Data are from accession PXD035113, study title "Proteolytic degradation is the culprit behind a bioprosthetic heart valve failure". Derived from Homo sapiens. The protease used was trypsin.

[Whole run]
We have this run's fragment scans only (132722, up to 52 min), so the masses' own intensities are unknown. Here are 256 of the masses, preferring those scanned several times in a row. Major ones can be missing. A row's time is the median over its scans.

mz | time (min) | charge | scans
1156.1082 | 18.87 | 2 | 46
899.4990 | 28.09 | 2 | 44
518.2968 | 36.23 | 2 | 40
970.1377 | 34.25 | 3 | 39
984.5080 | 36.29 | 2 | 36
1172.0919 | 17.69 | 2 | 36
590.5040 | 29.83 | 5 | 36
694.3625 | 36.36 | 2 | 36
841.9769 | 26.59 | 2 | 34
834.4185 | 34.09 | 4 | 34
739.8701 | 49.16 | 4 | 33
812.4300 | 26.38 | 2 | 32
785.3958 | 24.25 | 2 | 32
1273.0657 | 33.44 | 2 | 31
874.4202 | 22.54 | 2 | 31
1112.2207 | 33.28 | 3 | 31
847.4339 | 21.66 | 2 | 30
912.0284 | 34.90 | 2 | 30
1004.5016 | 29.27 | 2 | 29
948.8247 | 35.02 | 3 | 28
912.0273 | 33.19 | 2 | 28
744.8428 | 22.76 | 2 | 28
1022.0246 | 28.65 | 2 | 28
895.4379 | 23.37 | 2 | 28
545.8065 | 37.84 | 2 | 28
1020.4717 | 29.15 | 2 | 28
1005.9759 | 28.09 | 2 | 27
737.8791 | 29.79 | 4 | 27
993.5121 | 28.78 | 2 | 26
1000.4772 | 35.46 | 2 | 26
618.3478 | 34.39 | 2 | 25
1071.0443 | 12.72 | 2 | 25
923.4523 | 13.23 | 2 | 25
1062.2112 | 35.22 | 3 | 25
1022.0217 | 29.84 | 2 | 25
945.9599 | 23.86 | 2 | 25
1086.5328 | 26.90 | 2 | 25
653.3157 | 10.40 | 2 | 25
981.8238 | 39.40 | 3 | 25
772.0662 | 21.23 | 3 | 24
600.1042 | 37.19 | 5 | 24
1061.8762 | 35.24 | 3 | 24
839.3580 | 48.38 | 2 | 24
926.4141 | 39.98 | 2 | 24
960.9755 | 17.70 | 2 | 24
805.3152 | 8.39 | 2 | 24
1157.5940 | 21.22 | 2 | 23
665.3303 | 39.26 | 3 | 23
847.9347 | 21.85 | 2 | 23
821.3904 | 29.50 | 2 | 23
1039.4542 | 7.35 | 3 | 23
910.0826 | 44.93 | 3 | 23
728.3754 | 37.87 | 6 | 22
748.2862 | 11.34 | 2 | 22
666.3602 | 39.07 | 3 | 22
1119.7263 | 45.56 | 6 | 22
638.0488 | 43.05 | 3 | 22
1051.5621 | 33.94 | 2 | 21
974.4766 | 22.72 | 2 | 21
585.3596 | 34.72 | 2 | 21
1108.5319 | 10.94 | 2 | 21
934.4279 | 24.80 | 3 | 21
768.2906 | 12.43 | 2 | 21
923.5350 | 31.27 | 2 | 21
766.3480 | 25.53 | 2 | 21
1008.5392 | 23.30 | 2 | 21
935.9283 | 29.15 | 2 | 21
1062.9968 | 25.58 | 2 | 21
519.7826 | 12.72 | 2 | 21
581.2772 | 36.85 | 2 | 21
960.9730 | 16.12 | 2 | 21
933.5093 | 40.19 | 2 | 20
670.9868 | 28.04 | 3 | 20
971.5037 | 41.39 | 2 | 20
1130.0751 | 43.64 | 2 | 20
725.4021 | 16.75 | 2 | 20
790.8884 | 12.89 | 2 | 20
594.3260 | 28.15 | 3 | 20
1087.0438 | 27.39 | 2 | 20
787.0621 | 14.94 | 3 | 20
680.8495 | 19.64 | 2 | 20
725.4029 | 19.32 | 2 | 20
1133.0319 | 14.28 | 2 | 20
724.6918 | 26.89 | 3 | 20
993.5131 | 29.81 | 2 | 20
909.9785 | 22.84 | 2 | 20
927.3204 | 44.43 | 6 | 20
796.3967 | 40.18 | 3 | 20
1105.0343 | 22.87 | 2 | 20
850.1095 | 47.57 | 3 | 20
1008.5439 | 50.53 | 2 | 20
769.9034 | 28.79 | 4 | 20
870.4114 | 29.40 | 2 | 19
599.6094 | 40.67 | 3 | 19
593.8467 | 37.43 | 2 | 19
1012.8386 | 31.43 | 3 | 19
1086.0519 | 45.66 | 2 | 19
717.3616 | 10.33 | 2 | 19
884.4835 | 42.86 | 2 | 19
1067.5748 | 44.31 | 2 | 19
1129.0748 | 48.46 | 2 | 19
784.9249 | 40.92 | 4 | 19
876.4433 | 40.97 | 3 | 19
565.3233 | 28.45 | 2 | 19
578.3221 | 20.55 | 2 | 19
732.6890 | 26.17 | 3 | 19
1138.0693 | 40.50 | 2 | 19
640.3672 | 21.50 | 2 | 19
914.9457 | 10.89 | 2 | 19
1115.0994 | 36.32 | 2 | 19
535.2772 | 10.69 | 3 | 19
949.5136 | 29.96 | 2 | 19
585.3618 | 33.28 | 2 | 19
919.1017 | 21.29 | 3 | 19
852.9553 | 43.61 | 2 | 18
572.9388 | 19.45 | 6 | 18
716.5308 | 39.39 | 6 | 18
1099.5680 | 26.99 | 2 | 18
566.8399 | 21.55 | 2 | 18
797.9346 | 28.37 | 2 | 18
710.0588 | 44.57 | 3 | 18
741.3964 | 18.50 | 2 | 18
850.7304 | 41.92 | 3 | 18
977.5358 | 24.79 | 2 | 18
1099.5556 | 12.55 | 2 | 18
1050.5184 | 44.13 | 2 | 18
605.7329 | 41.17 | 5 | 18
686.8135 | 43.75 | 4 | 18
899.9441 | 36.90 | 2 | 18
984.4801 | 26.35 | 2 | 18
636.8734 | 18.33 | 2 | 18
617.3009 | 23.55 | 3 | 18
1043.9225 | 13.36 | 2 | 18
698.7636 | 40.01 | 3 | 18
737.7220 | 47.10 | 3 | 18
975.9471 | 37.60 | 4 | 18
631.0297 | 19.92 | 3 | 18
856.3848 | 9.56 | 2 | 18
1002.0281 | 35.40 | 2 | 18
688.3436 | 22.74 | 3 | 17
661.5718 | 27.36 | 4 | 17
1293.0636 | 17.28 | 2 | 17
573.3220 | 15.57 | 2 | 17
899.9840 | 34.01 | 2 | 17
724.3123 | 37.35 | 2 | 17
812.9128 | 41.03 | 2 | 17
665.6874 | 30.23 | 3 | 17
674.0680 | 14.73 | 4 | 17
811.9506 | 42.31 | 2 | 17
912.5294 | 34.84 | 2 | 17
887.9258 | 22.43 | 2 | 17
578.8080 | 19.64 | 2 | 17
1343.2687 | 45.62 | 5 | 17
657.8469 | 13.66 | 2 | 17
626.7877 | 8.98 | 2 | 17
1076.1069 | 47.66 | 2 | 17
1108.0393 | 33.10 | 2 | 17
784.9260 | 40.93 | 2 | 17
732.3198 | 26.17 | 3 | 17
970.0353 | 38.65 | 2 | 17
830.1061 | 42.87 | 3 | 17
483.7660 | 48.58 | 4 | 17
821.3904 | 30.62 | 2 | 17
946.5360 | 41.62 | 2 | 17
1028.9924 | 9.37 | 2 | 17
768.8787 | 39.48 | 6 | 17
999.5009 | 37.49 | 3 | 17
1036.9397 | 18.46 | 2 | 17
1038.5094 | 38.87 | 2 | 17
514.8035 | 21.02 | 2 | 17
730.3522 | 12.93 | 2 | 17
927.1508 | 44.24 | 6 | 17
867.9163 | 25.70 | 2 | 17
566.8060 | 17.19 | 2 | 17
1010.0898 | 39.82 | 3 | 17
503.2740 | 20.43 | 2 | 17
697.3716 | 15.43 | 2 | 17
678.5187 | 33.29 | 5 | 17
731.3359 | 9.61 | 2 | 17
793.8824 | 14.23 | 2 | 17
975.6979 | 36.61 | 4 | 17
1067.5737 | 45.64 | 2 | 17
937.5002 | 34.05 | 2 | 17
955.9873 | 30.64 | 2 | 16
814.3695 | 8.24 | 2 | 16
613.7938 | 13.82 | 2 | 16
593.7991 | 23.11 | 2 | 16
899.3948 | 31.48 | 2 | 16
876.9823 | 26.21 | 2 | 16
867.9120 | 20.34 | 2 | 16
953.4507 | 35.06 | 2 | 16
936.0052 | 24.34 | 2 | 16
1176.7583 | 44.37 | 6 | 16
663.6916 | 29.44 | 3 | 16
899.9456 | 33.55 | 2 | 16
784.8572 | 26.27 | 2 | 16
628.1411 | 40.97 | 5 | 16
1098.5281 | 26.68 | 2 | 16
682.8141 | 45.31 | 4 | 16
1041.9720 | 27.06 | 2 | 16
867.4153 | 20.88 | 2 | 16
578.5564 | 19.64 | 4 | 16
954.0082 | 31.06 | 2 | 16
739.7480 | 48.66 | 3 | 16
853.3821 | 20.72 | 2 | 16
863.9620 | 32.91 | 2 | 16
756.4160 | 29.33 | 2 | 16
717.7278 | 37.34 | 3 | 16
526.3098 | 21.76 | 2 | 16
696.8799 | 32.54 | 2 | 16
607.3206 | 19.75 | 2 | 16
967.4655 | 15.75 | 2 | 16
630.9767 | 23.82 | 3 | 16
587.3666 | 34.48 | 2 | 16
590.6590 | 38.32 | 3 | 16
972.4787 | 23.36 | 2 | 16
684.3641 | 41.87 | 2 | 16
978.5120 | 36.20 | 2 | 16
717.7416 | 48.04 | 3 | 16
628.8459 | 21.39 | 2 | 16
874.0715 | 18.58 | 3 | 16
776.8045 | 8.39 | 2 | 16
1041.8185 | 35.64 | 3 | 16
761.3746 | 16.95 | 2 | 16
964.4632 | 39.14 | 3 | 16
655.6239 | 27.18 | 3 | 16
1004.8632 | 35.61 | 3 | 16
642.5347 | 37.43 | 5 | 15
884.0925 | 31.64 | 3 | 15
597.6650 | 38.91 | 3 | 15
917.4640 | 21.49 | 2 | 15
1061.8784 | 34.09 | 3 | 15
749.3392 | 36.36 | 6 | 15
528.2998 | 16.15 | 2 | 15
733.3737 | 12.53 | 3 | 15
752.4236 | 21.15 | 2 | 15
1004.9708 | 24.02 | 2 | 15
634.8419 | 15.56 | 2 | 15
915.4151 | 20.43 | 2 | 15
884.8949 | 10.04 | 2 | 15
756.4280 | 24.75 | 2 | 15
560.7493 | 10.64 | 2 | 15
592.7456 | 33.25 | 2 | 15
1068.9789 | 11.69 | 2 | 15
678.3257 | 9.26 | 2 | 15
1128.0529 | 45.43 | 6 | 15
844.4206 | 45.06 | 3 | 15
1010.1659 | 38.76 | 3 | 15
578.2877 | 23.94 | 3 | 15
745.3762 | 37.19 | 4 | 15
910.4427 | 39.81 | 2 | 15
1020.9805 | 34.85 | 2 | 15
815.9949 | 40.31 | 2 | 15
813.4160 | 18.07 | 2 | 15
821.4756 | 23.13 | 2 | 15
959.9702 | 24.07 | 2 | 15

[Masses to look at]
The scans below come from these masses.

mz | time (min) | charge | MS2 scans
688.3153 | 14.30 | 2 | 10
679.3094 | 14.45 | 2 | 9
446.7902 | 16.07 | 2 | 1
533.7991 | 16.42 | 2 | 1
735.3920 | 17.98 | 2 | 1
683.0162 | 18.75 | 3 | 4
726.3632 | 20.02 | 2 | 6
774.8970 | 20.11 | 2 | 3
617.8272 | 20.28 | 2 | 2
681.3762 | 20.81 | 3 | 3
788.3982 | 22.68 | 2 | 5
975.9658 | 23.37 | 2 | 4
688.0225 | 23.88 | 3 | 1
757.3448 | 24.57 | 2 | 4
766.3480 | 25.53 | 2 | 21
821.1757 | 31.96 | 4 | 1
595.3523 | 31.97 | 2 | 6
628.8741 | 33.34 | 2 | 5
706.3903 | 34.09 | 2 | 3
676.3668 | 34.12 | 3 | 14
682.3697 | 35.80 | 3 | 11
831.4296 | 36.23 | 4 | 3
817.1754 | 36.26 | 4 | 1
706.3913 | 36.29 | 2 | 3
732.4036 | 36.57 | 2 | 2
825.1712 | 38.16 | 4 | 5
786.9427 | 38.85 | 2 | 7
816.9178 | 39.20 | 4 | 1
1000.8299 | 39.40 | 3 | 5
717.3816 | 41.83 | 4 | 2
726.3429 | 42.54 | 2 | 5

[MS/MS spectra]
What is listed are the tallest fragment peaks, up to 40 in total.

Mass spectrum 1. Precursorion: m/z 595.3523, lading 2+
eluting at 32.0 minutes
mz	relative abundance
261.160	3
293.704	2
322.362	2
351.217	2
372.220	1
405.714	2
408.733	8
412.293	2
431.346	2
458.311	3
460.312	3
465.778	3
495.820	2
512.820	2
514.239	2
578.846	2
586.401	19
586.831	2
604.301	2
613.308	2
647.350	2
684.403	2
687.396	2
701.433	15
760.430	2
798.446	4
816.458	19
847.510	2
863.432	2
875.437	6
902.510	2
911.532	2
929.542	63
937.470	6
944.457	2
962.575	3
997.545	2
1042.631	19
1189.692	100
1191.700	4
Peak assignments: precursor (1189.692); y(8) (929.542); y(5) (586.401); y(7) (816.458); y(9) (1042.631); y(6) (701.433); y(7) 2+ (408.733); y(7)-H2O (798.446); b(2) (261.160); y(4) (458.311); y(6) 2+ (351.217); y(9)-H2O 2+ (512.820); y(5) 2+ (293.704); b(8) (902.510); y(8)-H2O (911.532); precursor-NH3 2+ (586.831); b(5) (604.301); y(6)-NH3 (684.403); KGIL internal (412.293)
Candidate peptides:
* FIIDDKGILR, firm

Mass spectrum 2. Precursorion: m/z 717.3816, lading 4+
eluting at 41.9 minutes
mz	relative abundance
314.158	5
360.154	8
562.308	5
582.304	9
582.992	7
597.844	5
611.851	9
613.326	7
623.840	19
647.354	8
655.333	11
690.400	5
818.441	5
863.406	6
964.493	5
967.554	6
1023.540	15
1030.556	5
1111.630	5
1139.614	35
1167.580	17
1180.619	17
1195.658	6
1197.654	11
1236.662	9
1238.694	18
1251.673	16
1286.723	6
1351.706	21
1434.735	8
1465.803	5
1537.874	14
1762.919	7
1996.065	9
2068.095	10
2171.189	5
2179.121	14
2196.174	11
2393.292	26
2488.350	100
Peak assignments: y(21)-NH3 2+ (1139.614); y(11) (1180.619); y(12) (1251.673); y(20)-NH3 (2179.121); y(20) (2196.174); y(5) (655.333); y(19) (2068.095); y(11)-NH3 2+ (582.304); y(23)-NH3 2+ (1236.662); b(3)-H2O (360.154); y(10) 2+ (562.308)
Candidate peptides:
* EFTPPVQAAYQK(+57.02)VVAGVANALAHKYH, speculative

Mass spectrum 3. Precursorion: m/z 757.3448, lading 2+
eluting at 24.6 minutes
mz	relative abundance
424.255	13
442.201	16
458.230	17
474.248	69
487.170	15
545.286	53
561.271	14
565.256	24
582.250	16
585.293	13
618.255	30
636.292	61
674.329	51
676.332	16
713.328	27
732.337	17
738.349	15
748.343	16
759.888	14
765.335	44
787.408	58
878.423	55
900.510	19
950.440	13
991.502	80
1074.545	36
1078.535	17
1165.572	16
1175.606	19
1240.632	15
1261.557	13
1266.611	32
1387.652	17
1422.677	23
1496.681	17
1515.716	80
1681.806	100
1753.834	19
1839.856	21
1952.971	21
Peak assignments: y(8) (991.502); y(5) (636.292); y(7) (878.423); y(6) (765.335); y(11) (1266.611); b(6)-H2O (618.255); y(4) (565.256); y(9) (1078.535); precursor-H2O 2+ (748.343); y(10) (1165.572)
Candidate peptides:
* C(+57.02)STSSLLEAC(+57.02)T(-18.01)FR, good

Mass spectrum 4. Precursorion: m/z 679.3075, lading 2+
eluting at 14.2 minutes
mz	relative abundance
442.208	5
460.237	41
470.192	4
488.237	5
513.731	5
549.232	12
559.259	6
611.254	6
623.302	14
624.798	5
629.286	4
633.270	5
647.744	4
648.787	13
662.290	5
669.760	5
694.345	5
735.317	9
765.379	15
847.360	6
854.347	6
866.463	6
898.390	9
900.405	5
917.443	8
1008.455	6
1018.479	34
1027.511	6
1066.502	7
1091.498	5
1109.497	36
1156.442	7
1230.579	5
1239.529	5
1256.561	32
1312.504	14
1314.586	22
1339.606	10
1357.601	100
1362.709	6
Peak assignments: y(4) (460.237); y(10) (1109.497); y(11) (1256.561); y(7) (765.379); y(5) (623.302); b(8) (898.390); b(7) (735.317); y(9) (1008.455); y(10)-H2O (1091.498); y(11)-NH3 (1239.529); y(6) (694.345)
Candidate peptides:
* TFTC(+57.02)T(-18.01)AAYPESK, tentative
* TFT(-18.01)C(+57.02)TAAYPESK, speculative
The fragments leave the site open.

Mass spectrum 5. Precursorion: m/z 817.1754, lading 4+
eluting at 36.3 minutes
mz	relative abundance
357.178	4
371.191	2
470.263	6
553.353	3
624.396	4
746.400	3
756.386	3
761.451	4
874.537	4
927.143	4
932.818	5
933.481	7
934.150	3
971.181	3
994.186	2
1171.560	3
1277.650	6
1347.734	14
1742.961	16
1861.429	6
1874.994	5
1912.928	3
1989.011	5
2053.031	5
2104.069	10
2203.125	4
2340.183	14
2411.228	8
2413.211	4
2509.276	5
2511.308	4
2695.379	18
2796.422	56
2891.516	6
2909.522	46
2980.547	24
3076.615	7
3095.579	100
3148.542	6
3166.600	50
Peak assignments: y(29) (3095.579); y(26) (2796.422); y(30) (3166.600); y(27) (2909.522); y(28) (2980.547); y(25) (2695.379); y(16) (1742.961); y(21) (2340.183); y(12) (1347.734); y(19) (2104.069); y(22) (2411.228); b(5) (470.263); y(27)-H2O (2891.516); b(13) (1277.650); y(26) 3+ (932.818); y(18) (1989.011); y(20) (2203.125); y(5) (624.396); y(7) (874.537); b(4) (357.178); y(6) (761.451); y(4) (553.353); b(8) (756.386); y(28) 3+ (994.186); ADAL internal (371.191)
Candidate peptides:
* VADALTNAVAHVDDMPNALSALSDLHAHKLR, firm

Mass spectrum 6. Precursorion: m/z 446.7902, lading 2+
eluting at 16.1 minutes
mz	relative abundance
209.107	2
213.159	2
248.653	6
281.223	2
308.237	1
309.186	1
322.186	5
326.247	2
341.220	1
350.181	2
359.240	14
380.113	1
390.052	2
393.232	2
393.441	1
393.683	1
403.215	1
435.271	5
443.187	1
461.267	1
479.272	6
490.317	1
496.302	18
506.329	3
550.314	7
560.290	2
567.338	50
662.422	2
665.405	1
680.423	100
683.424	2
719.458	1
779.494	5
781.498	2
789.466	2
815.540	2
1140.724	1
Peak assignments: y(6) (680.423); y(5) (567.338); y(4) (496.302); y(3) (359.240); y(5)-NH3 (550.314); y(4)-NH3 (479.272); y(4) 2+ (248.653); LAHL internal (435.271); y(7) (779.494); LAH internal (322.186); b(2) (213.159); b(3) (326.247); b(3)-H2O (308.237)
Candidate peptides:
* LVLAHLAR, firm

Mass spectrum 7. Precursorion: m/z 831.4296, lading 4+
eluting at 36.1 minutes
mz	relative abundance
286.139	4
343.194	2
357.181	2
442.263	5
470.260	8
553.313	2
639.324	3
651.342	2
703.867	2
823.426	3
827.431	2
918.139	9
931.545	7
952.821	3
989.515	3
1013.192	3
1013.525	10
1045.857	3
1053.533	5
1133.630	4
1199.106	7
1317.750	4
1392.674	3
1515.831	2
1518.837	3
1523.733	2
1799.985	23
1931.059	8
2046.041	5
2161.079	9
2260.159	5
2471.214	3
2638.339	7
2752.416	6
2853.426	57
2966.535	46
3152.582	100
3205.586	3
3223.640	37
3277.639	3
Peak assignments: y(29) (3152.582); y(26) (2853.426); y(27) (2966.535); y(30) (3223.640); y(16) (1799.985); y(28) 3+ isotope (1013.525); y(19) (2161.079); y(25) 3+ (918.139); y(17) (1931.059); b(5) (470.260); y(24) (2638.339); y(21) 2+ (1199.106); y(7) (931.545); y(25) (2752.416); y(20) (2260.159); y(18) (2046.041); a(5) (442.263); y(9) (1133.630); y(11) (1317.750); b(3) (286.139); y(27) 3+ (989.515); y(30)-H2O (3205.586); b(14) (1392.674); b(13) 2+ (639.324); y(28) 3+ (1013.192); y(22) 3+ (823.426); b(4) (357.181); b(15) (1523.733)
Candidate peptides:
* VADALTNAVAHVDDMPNALSALSDLHAH(+57.02)KLR, speculative
* VADALTNAVAHVDDMPNALSALSDLH(+57.02)AHKLR, speculative
* VADALTNAVAHVDDMPNALSALSDLHAHK(+57.02)LR, speculative
The fragments leave the site open.

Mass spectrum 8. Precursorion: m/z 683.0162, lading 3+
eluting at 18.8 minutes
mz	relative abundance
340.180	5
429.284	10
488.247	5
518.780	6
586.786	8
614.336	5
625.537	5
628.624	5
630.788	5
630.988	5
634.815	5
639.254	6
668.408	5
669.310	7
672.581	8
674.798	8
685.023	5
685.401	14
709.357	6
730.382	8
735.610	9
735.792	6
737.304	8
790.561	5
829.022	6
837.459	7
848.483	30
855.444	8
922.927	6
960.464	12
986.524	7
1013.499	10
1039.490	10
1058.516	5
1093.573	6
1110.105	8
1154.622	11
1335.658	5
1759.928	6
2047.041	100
Peak assignments: precursor (2047.041); y(6) (685.401); y(4) (429.284); b(10) (1013.499); y(15) (1759.928); b(6) (614.336)
Candidate peptides:
* ASQ(+0.98)GIRNDLGWYQQKPGK, speculative
* ASQGIRN(+0.98)DLGWYQQKPGK, speculative
The fragments leave the site open.

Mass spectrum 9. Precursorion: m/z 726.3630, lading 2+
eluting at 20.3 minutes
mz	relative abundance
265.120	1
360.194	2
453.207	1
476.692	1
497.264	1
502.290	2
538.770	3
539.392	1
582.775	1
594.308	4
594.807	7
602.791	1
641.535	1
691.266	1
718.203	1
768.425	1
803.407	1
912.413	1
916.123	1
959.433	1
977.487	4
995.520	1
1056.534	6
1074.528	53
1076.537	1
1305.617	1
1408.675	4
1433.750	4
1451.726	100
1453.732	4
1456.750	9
Peak assignments: precursor (1451.726); y(9) (1074.528); y(9)-H2O (1056.534); y(8) (977.487); y(10) 2+ (594.308); b(3)-H2O (360.194); b(11) (1305.617); b(2) (265.120); b(10) 2+ (602.791)
Candidate peptides:
* YTLPPSREEMTK, good

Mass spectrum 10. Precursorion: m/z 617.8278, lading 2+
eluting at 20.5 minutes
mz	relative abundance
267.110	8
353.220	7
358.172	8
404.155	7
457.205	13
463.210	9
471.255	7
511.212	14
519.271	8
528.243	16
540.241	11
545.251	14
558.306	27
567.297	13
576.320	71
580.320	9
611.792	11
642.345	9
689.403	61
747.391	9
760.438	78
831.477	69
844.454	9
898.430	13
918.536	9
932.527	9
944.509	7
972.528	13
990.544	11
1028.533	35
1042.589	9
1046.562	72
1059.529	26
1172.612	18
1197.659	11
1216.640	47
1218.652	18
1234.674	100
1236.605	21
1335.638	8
Peak assignments: y(9) (1046.562); y(6) (689.403); y(10)-H2O 2+ (558.306); b(5)-H2O (528.243); y(10) 2+ (567.297); KND internal (358.172)
Candidate peptides:
* TSKNDVC(+57.02)AVLK, good

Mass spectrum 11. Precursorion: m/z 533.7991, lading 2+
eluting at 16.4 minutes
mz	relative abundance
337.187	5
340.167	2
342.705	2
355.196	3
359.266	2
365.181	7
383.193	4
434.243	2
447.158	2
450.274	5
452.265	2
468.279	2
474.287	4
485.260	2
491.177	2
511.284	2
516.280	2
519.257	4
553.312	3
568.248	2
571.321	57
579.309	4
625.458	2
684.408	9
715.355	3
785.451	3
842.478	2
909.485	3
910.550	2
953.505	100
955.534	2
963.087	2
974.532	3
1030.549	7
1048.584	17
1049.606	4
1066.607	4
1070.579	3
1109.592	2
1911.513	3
Peak assignments: y(9) (953.505); y(5) (571.321); y(6) (684.408); b(4)-H2O (365.181); b(4) (383.193); y(7) (785.451); y(5)-H2O (553.312); a(4) (355.196); y(6) 2+ (342.705); y(8) (842.478)
Candidate peptides:
* LQ(-17.03)GTLPVEAR, fair

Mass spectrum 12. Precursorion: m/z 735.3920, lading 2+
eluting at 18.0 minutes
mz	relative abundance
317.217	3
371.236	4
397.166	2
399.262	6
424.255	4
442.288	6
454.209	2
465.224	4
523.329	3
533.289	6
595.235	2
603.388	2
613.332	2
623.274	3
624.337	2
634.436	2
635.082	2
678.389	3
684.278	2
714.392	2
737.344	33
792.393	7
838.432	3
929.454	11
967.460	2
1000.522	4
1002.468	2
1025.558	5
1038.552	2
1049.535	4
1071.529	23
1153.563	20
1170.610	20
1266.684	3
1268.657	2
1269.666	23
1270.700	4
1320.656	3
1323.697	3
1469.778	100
Peak assignments: precursor (1469.778); y(10) (1071.529); y(12) (1269.666); b(11) (1153.563); y(11) (1170.610); y(8) (929.454); y(7) (792.393); y(5) (533.289); b(4) (399.262); y(8) 2+ (465.224); b(8) (838.432); b(13) (1323.697); y(3) (317.217); b(6)-H2O (523.329); b(7) (678.389); HC(+57.02)V internal (397.166); b(10) (1038.552)
Candidate peptides:
* TVVVAAHC(+57.02)VTDLGK, firm

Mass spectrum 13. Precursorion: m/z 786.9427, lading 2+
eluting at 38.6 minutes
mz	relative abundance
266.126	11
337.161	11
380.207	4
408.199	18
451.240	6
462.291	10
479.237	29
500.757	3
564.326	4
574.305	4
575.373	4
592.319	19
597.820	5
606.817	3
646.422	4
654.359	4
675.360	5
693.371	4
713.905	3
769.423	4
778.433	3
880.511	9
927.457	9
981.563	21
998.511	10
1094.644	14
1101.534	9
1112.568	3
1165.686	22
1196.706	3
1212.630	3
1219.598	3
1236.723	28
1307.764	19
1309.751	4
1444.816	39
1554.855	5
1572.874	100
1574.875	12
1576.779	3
Peak assignments: precursor (1572.874); y(14) (1444.816); b(6) (479.237); y(12) (1236.723); y(11) (1165.686); y(9) (981.563); y(13) (1307.764); b(7) (592.319); b(5) (408.199); y(10) (1094.644); b(3) (266.126); b(4) (337.161); b(11) (998.511); y(4) (462.291); y(8) (880.511); b(10) (927.457); a(6) (451.240); b(8)-H2O (675.360); b(13)-H2O 2+ (597.820); b(14)-H2O 2+ (654.359); a(5) (380.207); y(6) (646.422); y(5) (575.373); b(7)-H2O (574.305); b(8) (693.371); a(7) (564.326); b(13) 2+ (606.817); precursor-NH3 2+ (778.433); y(14)-H2O 2+ (713.905); b(13) (1212.630)
Candidate peptides:
* GAHAAAITAYALTLTK, firm

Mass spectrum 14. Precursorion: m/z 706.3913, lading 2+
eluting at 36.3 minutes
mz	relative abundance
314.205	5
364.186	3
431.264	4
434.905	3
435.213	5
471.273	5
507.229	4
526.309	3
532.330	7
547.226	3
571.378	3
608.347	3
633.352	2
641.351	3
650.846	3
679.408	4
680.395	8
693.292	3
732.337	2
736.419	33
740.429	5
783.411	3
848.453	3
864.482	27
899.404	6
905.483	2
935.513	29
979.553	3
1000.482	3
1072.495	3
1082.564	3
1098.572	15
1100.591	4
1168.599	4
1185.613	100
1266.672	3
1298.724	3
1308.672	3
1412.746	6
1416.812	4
Peak assignments: y(10) (1185.613); y(6) (736.419); y(8) (935.513); y(7) (864.482); y(9) (1098.572); y(4) (532.330); b(3) (314.205); y(5) (679.408); y(10)-NH3 (1168.599); ISY internal (364.186)
Candidate peptides:
* IISYAQGFMLLR, firm

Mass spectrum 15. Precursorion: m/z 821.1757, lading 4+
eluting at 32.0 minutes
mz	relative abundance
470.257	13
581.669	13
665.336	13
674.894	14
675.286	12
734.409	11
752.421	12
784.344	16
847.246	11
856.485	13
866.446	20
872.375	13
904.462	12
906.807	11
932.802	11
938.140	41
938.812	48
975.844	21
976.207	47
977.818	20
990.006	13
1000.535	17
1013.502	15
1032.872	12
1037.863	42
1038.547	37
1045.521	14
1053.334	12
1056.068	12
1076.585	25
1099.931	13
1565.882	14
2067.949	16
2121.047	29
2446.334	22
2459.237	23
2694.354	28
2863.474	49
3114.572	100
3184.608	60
Peak assignments: nothing assigned
Candidate peptides: no reliable match

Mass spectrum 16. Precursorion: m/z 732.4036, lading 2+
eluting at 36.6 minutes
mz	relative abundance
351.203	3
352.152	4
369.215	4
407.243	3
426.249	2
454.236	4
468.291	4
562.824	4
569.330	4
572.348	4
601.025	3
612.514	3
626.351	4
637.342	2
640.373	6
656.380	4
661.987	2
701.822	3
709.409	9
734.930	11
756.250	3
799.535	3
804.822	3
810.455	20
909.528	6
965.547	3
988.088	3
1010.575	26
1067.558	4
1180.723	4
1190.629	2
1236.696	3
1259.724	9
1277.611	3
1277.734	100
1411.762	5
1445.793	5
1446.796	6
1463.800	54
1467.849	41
Peak assignments: y(12) (1277.734); precursor (1463.800); y(9) (1010.575); y(7) (810.455); y(6) (709.409); y(12)-H2O (1259.724); y(8) (909.528); PGIT internal (369.215); y(5) (572.348); PGITVT internal (569.330); b(5) (454.236)
Candidate peptides:
* GEPGITVTHLAVNR, good

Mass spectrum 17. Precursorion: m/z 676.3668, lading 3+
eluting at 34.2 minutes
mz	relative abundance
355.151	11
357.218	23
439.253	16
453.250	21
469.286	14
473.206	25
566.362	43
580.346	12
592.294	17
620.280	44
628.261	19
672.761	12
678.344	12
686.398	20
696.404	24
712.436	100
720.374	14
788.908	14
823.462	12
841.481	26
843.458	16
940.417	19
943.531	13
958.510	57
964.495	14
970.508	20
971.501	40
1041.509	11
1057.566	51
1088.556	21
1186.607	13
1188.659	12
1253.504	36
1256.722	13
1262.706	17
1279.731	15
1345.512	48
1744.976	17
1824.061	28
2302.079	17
Peak assignments: y(6) (712.436); b(8) (958.510); b(9) (1057.566); b(5) (620.280); y(7) (841.481); b(4) (473.206); PQNL internal (453.250); y(8) (970.508); y(11)-NH3 (1262.706); PLVE internal (439.253); y(11) (1279.731); y(16) 2+ (964.495); b(10) (1186.607); y(7)-H2O (823.462)
Candidate peptides:
* VFD(-18.01)EFKPLVEEPQNLIK, tentative
* VFDE(-18.01)FKPLVEEPQNLIK, tentative
The fragments leave the site open.

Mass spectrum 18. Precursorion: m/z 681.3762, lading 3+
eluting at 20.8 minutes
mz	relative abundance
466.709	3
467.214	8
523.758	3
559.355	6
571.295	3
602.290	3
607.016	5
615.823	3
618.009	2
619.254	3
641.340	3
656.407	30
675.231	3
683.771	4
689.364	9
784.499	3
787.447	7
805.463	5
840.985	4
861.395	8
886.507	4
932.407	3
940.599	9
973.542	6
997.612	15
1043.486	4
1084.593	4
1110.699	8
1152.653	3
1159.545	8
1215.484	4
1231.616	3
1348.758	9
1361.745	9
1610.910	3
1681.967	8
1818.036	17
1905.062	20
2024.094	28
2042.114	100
Peak assignments: precursor (2042.114); y(6) (656.407); y(19) (1905.062); y(18) (1818.036); y(10) (997.612); y(9) (940.599); b(12) (1159.545); b(8) (861.395); y(11) (1110.699); y(5) (559.355); y(16) 2+ (805.463); y(17) 2+ (840.985); y(7) (784.499); b(9) (932.407); b(6) (619.254); b(9) 2+ (466.709)
Candidate peptides:
* HSHAGELEALGGVKPAVLTR, firm

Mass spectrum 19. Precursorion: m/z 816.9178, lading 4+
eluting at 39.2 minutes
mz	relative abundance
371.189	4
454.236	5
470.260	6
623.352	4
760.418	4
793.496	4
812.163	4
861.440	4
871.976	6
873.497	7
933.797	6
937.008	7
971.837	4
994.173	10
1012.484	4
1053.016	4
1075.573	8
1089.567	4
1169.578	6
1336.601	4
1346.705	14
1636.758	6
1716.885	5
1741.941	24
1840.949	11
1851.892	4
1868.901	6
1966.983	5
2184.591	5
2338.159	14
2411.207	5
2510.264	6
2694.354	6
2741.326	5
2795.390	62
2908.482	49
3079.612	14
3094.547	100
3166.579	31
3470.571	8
Peak assignments: nothing assigned
Candidate peptides: no peptide assigned

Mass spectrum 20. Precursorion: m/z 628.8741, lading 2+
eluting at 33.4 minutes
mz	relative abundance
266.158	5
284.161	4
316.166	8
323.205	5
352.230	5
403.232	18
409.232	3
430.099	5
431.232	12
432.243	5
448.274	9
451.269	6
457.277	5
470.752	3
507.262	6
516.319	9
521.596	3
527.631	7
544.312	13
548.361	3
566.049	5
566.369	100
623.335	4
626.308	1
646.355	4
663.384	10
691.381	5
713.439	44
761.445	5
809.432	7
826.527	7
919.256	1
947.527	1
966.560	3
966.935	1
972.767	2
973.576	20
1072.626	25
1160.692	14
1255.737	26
Peak assignments: y(5) (566.369); y(6) (713.439); y(8) (973.576); a(4) (403.232); b(5) (544.312); b(4) (431.232); a(6) (663.384); a(5) (516.319); y(7) (826.527); b(6) (691.381); b(3) (284.161)
Candidate peptides:
* PSVFLFPPKPK, tentative
* PSVFIFPPKPK, tentative
The I/L forms fit the peaks equally well.

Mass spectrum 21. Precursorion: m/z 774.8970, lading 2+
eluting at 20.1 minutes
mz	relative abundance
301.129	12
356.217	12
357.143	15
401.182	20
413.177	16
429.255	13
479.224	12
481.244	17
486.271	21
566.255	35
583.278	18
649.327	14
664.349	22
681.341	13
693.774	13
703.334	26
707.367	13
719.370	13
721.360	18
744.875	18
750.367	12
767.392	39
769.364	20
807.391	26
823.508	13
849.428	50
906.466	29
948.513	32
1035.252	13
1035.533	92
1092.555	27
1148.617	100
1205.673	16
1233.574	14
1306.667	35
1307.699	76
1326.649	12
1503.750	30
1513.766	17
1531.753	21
Peak assignments: nothing assigned
Candidate peptides: unassigned

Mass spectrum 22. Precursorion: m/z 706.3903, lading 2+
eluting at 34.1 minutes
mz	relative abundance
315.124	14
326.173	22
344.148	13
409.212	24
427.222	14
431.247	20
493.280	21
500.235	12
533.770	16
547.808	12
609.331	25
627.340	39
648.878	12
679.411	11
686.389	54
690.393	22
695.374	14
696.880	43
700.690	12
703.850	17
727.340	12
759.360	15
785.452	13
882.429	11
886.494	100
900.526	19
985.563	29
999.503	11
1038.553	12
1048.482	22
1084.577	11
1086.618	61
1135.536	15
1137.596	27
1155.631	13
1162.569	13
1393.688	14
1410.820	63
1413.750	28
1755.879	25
Peak assignments: y(8) (886.494); y(10) (1086.618); y(6) (686.389); b(6) (627.340); y(9) (985.563); b(6)-H2O (609.331); b(4)-H2O (409.212); b(3) (326.173); y(9) 2+ (493.280); b(4) (427.222); y(7) (785.452); y(12) 2+ (648.878)
Candidate peptides:
* DPITVTVPVEVSR, firm

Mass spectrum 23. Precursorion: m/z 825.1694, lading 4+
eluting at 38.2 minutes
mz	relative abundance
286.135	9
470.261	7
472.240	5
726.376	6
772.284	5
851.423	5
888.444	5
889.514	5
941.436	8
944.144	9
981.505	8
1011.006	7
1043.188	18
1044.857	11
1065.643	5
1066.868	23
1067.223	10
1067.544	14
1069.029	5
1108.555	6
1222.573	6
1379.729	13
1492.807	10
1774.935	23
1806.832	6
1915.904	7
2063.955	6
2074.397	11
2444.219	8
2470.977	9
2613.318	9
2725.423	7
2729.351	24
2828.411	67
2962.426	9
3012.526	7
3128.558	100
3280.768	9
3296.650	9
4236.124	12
Peak assignments: nothing assigned
Candidate peptides: no reliable match

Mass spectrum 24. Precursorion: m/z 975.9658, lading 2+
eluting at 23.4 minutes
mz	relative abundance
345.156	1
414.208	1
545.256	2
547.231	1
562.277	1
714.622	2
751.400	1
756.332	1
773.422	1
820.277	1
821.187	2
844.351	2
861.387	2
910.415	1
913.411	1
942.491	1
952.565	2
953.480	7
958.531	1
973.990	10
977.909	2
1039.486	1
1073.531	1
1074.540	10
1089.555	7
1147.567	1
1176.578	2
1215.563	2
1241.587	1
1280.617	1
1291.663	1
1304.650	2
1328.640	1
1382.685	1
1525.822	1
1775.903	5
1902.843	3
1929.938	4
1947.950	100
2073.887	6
Peak assignments: y(11) (1089.555); b(7)-H2O (844.351); y(12) (1176.578); y(13) (1304.650)
Candidate peptides:
* (+42.01)-DIQM(+15.99)TQSPSTLSASVGDR, tentative

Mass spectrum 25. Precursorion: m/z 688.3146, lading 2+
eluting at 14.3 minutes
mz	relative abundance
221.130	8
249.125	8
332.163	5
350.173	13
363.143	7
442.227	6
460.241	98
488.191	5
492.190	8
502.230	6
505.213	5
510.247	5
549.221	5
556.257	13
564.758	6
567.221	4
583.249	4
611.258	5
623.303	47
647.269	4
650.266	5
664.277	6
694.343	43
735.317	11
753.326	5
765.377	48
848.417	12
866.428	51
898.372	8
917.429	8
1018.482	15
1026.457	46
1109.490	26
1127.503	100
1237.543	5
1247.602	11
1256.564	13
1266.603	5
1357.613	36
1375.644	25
Peak assignments: y(10) (1127.503); y(4) (460.241); y(8) (866.428); y(7) (765.377); y(5) (623.303); y(9) (1026.457); y(6) (694.343); y(10)-H2O (1109.490); b(3) (350.173); y(11)-H2O (1256.564); y(8)-H2O (848.417); b(7)-H2O (735.317); a(2) (221.130); b(4)-H2O (492.190); b(2) (249.125); b(8)-H2O (898.372); b(6)-H2O (664.277); y(4)-H2O (442.227); b(3)-H2O (332.163); y(9)-NH3 2+ (505.213); b(7) (753.326); b(5) (611.258)
Candidate peptides:
* TFTC(+57.02)TAAYPESK, firm

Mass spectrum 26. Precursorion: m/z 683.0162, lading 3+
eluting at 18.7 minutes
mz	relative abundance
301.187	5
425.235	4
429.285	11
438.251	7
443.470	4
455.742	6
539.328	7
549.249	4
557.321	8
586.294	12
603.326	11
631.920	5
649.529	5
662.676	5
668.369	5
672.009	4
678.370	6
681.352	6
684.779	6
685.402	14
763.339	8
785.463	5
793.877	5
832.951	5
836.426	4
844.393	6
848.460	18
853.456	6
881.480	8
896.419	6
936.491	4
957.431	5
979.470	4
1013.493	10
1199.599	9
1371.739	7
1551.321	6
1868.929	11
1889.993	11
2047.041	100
Peak assignments: precursor (2047.041); y(7) (848.460); y(6) (685.402); y(4) (429.285); b(10) (1013.493); b(11) (1199.599); y(3) (301.187); y(6)-NH3 (668.369); y(16)-NH3 2+ (936.491)
Candidate peptides:
* ASQGIRN(+0.98)DLGWYQQKPGK, tentative
* ASQ(+0.98)GIRNDLGWYQQKPGK, speculative
The fragments leave the site open.

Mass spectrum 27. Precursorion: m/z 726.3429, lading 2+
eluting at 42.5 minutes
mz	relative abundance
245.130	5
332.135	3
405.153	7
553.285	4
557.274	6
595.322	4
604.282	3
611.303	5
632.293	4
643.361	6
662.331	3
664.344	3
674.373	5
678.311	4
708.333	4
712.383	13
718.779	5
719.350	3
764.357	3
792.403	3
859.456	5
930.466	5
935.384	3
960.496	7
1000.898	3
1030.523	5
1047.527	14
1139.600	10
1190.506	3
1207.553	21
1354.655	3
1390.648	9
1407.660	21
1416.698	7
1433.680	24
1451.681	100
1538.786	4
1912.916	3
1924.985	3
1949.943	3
Peak assignments: precursor (1451.681); y(10) (1207.553); y(9) (1047.527); y(6) (712.383); y(8) (960.496); b(3) (405.153); y(7) (859.456); b(2) (245.130); y(4)-NH3 (553.285); y(10) 2+ (604.282)
Candidate peptides:
* PFC(+57.02)STFAAFFTR, good

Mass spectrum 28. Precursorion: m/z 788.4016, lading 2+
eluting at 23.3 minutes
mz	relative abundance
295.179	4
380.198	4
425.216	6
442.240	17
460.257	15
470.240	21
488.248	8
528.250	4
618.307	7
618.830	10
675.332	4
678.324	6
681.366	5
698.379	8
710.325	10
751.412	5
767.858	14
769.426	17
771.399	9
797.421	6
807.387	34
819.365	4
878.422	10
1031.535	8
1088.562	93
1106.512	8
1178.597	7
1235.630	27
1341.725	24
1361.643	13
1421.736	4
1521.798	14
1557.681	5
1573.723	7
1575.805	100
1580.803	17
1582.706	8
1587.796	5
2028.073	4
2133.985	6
Peak assignments: precursor (1575.805); y(12) (1088.562); y(9) (807.387); y(13) (1235.630); b(5)-H2O (470.240); b(8) (769.426); a(5) (460.257); y(10) (878.422); y(8) (710.325); b(5) (488.248); b(7) (698.379); y(13) 2+ (618.307); b(8)-H2O (751.412); y(15) (1421.736)
Candidate peptides:
* GPSVFPLAPSSKSTSGG, good

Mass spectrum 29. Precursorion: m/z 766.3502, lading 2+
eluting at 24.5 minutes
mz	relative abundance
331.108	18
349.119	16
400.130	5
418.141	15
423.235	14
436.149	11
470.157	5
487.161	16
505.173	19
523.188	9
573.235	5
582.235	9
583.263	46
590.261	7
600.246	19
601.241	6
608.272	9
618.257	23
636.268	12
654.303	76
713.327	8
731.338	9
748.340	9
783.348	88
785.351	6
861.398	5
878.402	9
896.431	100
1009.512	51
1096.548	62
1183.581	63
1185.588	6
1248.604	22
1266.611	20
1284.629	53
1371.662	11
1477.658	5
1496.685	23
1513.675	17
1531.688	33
Relative to scan 3, this peptide measures about 18.01 Da heavier. Shifted by that mass: scan 3's y(4) to 583.263, y(5) to 654.303, y(6) to 783.348, y(7) to 896.431, y(8) to 1009.512.
Peak assignments: y(7) (896.431); y(6) (783.348); y(5) (654.303); y(10) (1183.581); y(9) (1096.548); y(11) (1284.629); y(8) (1009.512); y(4) (583.263); precursor (1531.688); b(6)-H2O (618.257); y(11)-H2O (1266.611); b(5)-H2O (505.173); b(3)-H2O (331.108); b(3) (349.119); b(4)-H2O (418.141); y(3) (423.235); b(6) (636.268); y(12) (1371.662); b(4) (436.149); b(5) (523.188); b(8) (878.402); a(6) (608.272); b(7)-H2O (731.338)
Candidate peptides:
* C(+57.02)STSSLLEAC(+57.02)TFR, firm

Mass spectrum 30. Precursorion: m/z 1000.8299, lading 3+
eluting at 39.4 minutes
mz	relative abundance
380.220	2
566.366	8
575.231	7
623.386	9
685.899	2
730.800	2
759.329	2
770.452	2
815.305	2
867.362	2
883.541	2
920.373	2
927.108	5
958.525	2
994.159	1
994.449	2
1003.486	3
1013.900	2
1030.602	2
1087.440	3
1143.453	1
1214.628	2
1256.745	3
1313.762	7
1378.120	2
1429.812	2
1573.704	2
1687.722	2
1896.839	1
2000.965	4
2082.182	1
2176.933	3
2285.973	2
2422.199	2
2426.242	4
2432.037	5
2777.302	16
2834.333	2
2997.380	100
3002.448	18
Peak assignments: y(5) (623.386); y(11) (1313.762); b(5) (575.231); y(22) (2426.242); b(10) (1087.440); y(8) (1030.602); b(16) (1687.722); y(12) 2+ (685.899); y(7) (883.541); b(14) (1573.704); y(6) (770.452); y(19) (2082.182)
Candidate peptides:
* YGPPC(+57.02)PSC(+57.02)PAPEFLGGPSVFLFPPK(+57.02)PK, speculative

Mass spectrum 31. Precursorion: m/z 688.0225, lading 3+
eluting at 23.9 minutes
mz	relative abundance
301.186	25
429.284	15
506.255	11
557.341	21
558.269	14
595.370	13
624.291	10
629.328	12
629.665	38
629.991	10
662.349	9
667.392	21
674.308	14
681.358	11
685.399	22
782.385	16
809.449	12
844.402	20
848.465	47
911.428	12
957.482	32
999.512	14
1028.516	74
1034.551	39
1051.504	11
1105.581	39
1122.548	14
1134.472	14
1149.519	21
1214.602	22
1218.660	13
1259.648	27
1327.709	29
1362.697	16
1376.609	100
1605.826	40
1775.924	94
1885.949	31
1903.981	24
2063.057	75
Peak assignments: nothing assigned
Candidate peptides: unknown

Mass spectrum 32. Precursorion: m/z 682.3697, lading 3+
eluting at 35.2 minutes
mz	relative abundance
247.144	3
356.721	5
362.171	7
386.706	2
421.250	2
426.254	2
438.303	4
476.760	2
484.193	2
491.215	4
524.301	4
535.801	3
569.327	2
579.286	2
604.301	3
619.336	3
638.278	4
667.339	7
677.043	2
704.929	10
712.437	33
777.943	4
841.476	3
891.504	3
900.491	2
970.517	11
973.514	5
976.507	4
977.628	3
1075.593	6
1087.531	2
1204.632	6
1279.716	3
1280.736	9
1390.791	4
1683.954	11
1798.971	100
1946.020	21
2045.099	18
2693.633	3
Peak assignments: y(15) (1798.971); y(6) (712.437); y(16) (1946.020); precursor (2045.099); y(8) (970.517); y(14) (1683.954); b(3) (362.171); b(11) 2+ (667.339); b(9) (1075.593); b(10) (1204.632); y(16) 2+ (973.514); y(6) 2+ (356.721); b(8) (976.507); y(13) 2+ (777.943); b(4) (491.215); y(12)-NH3 (1390.791); b(5) (638.278); y(11) (1279.716); y(7) (841.476); b(2) (247.144); y(7) 2+ (421.250); y(8)-H2O 2+ (476.760)
Candidate peptides:
* VFDEFKPLVEEPQNLIK, firm

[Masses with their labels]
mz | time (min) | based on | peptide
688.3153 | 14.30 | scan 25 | TFTC(+57.02)TAAYPESK
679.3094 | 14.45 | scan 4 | TFTC(+57.02)T(-18.01)AAYPESK (site uncertain)
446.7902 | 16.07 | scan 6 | LVLAHLAR
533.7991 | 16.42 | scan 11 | LQ(-17.03)GTLPVEAR (uncertain)
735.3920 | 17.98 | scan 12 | TVVVAAHC(+57.02)VTDLGK
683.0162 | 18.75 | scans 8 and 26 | ASQGIRN(+0.98)DLGWYQQKPGK (uncertain)
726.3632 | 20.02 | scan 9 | YTLPPSREEMTK
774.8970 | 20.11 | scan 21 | unknown
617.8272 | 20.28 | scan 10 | TSKNDVC(+57.02)AVLK
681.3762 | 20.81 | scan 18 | HSHAGELEALGGVKPAVLTR
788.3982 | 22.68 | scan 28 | GPSVFPLAPSSKSTSGG
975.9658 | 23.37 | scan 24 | (+42.01)-DIQM(+15.99)TQSPSTLSASVGDR (uncertain)
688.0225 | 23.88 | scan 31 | unknown
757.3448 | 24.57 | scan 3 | C(+57.02)STSSLLEAC(+57.02)T(-18.01)FR
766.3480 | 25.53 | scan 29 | C(+57.02)STSSLLEAC(+57.02)TFR
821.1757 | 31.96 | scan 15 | unknown
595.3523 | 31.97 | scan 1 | FIIDDKGILR
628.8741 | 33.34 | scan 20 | PSVFLFPPKPK (only a guess)
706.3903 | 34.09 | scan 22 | DPITVTVPVEVSR
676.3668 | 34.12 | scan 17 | VFD(-18.01)EFKPLVEEPQNLIK (site uncertain)
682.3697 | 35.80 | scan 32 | VFDEFKPLVEEPQNLIK
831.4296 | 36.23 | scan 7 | VADALTNAVAHVDDMPNALSALSDLHAH(+57.02)KLR (only a guess)
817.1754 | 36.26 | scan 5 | VADALTNAVAHVDDMPNALSALSDLHAHKLR
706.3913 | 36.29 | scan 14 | IISYAQGFMLLR
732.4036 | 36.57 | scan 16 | GEPGITVTHLAVNR
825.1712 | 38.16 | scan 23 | unknown
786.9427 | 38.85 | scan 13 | GAHAAAITAYALTLTK
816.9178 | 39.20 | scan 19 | unknown
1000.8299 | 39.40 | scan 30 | YGPPC(+57.02)PSC(+57.02)PAPEFLGGPSVFLFPPK(+57.02)PK (only a guess)
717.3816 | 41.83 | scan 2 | EFTPPVQAAYQK(+57.02)VVAGVANALAHKYH (only a guess)
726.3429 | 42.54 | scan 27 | PFC(+57.02)STFAAFFTR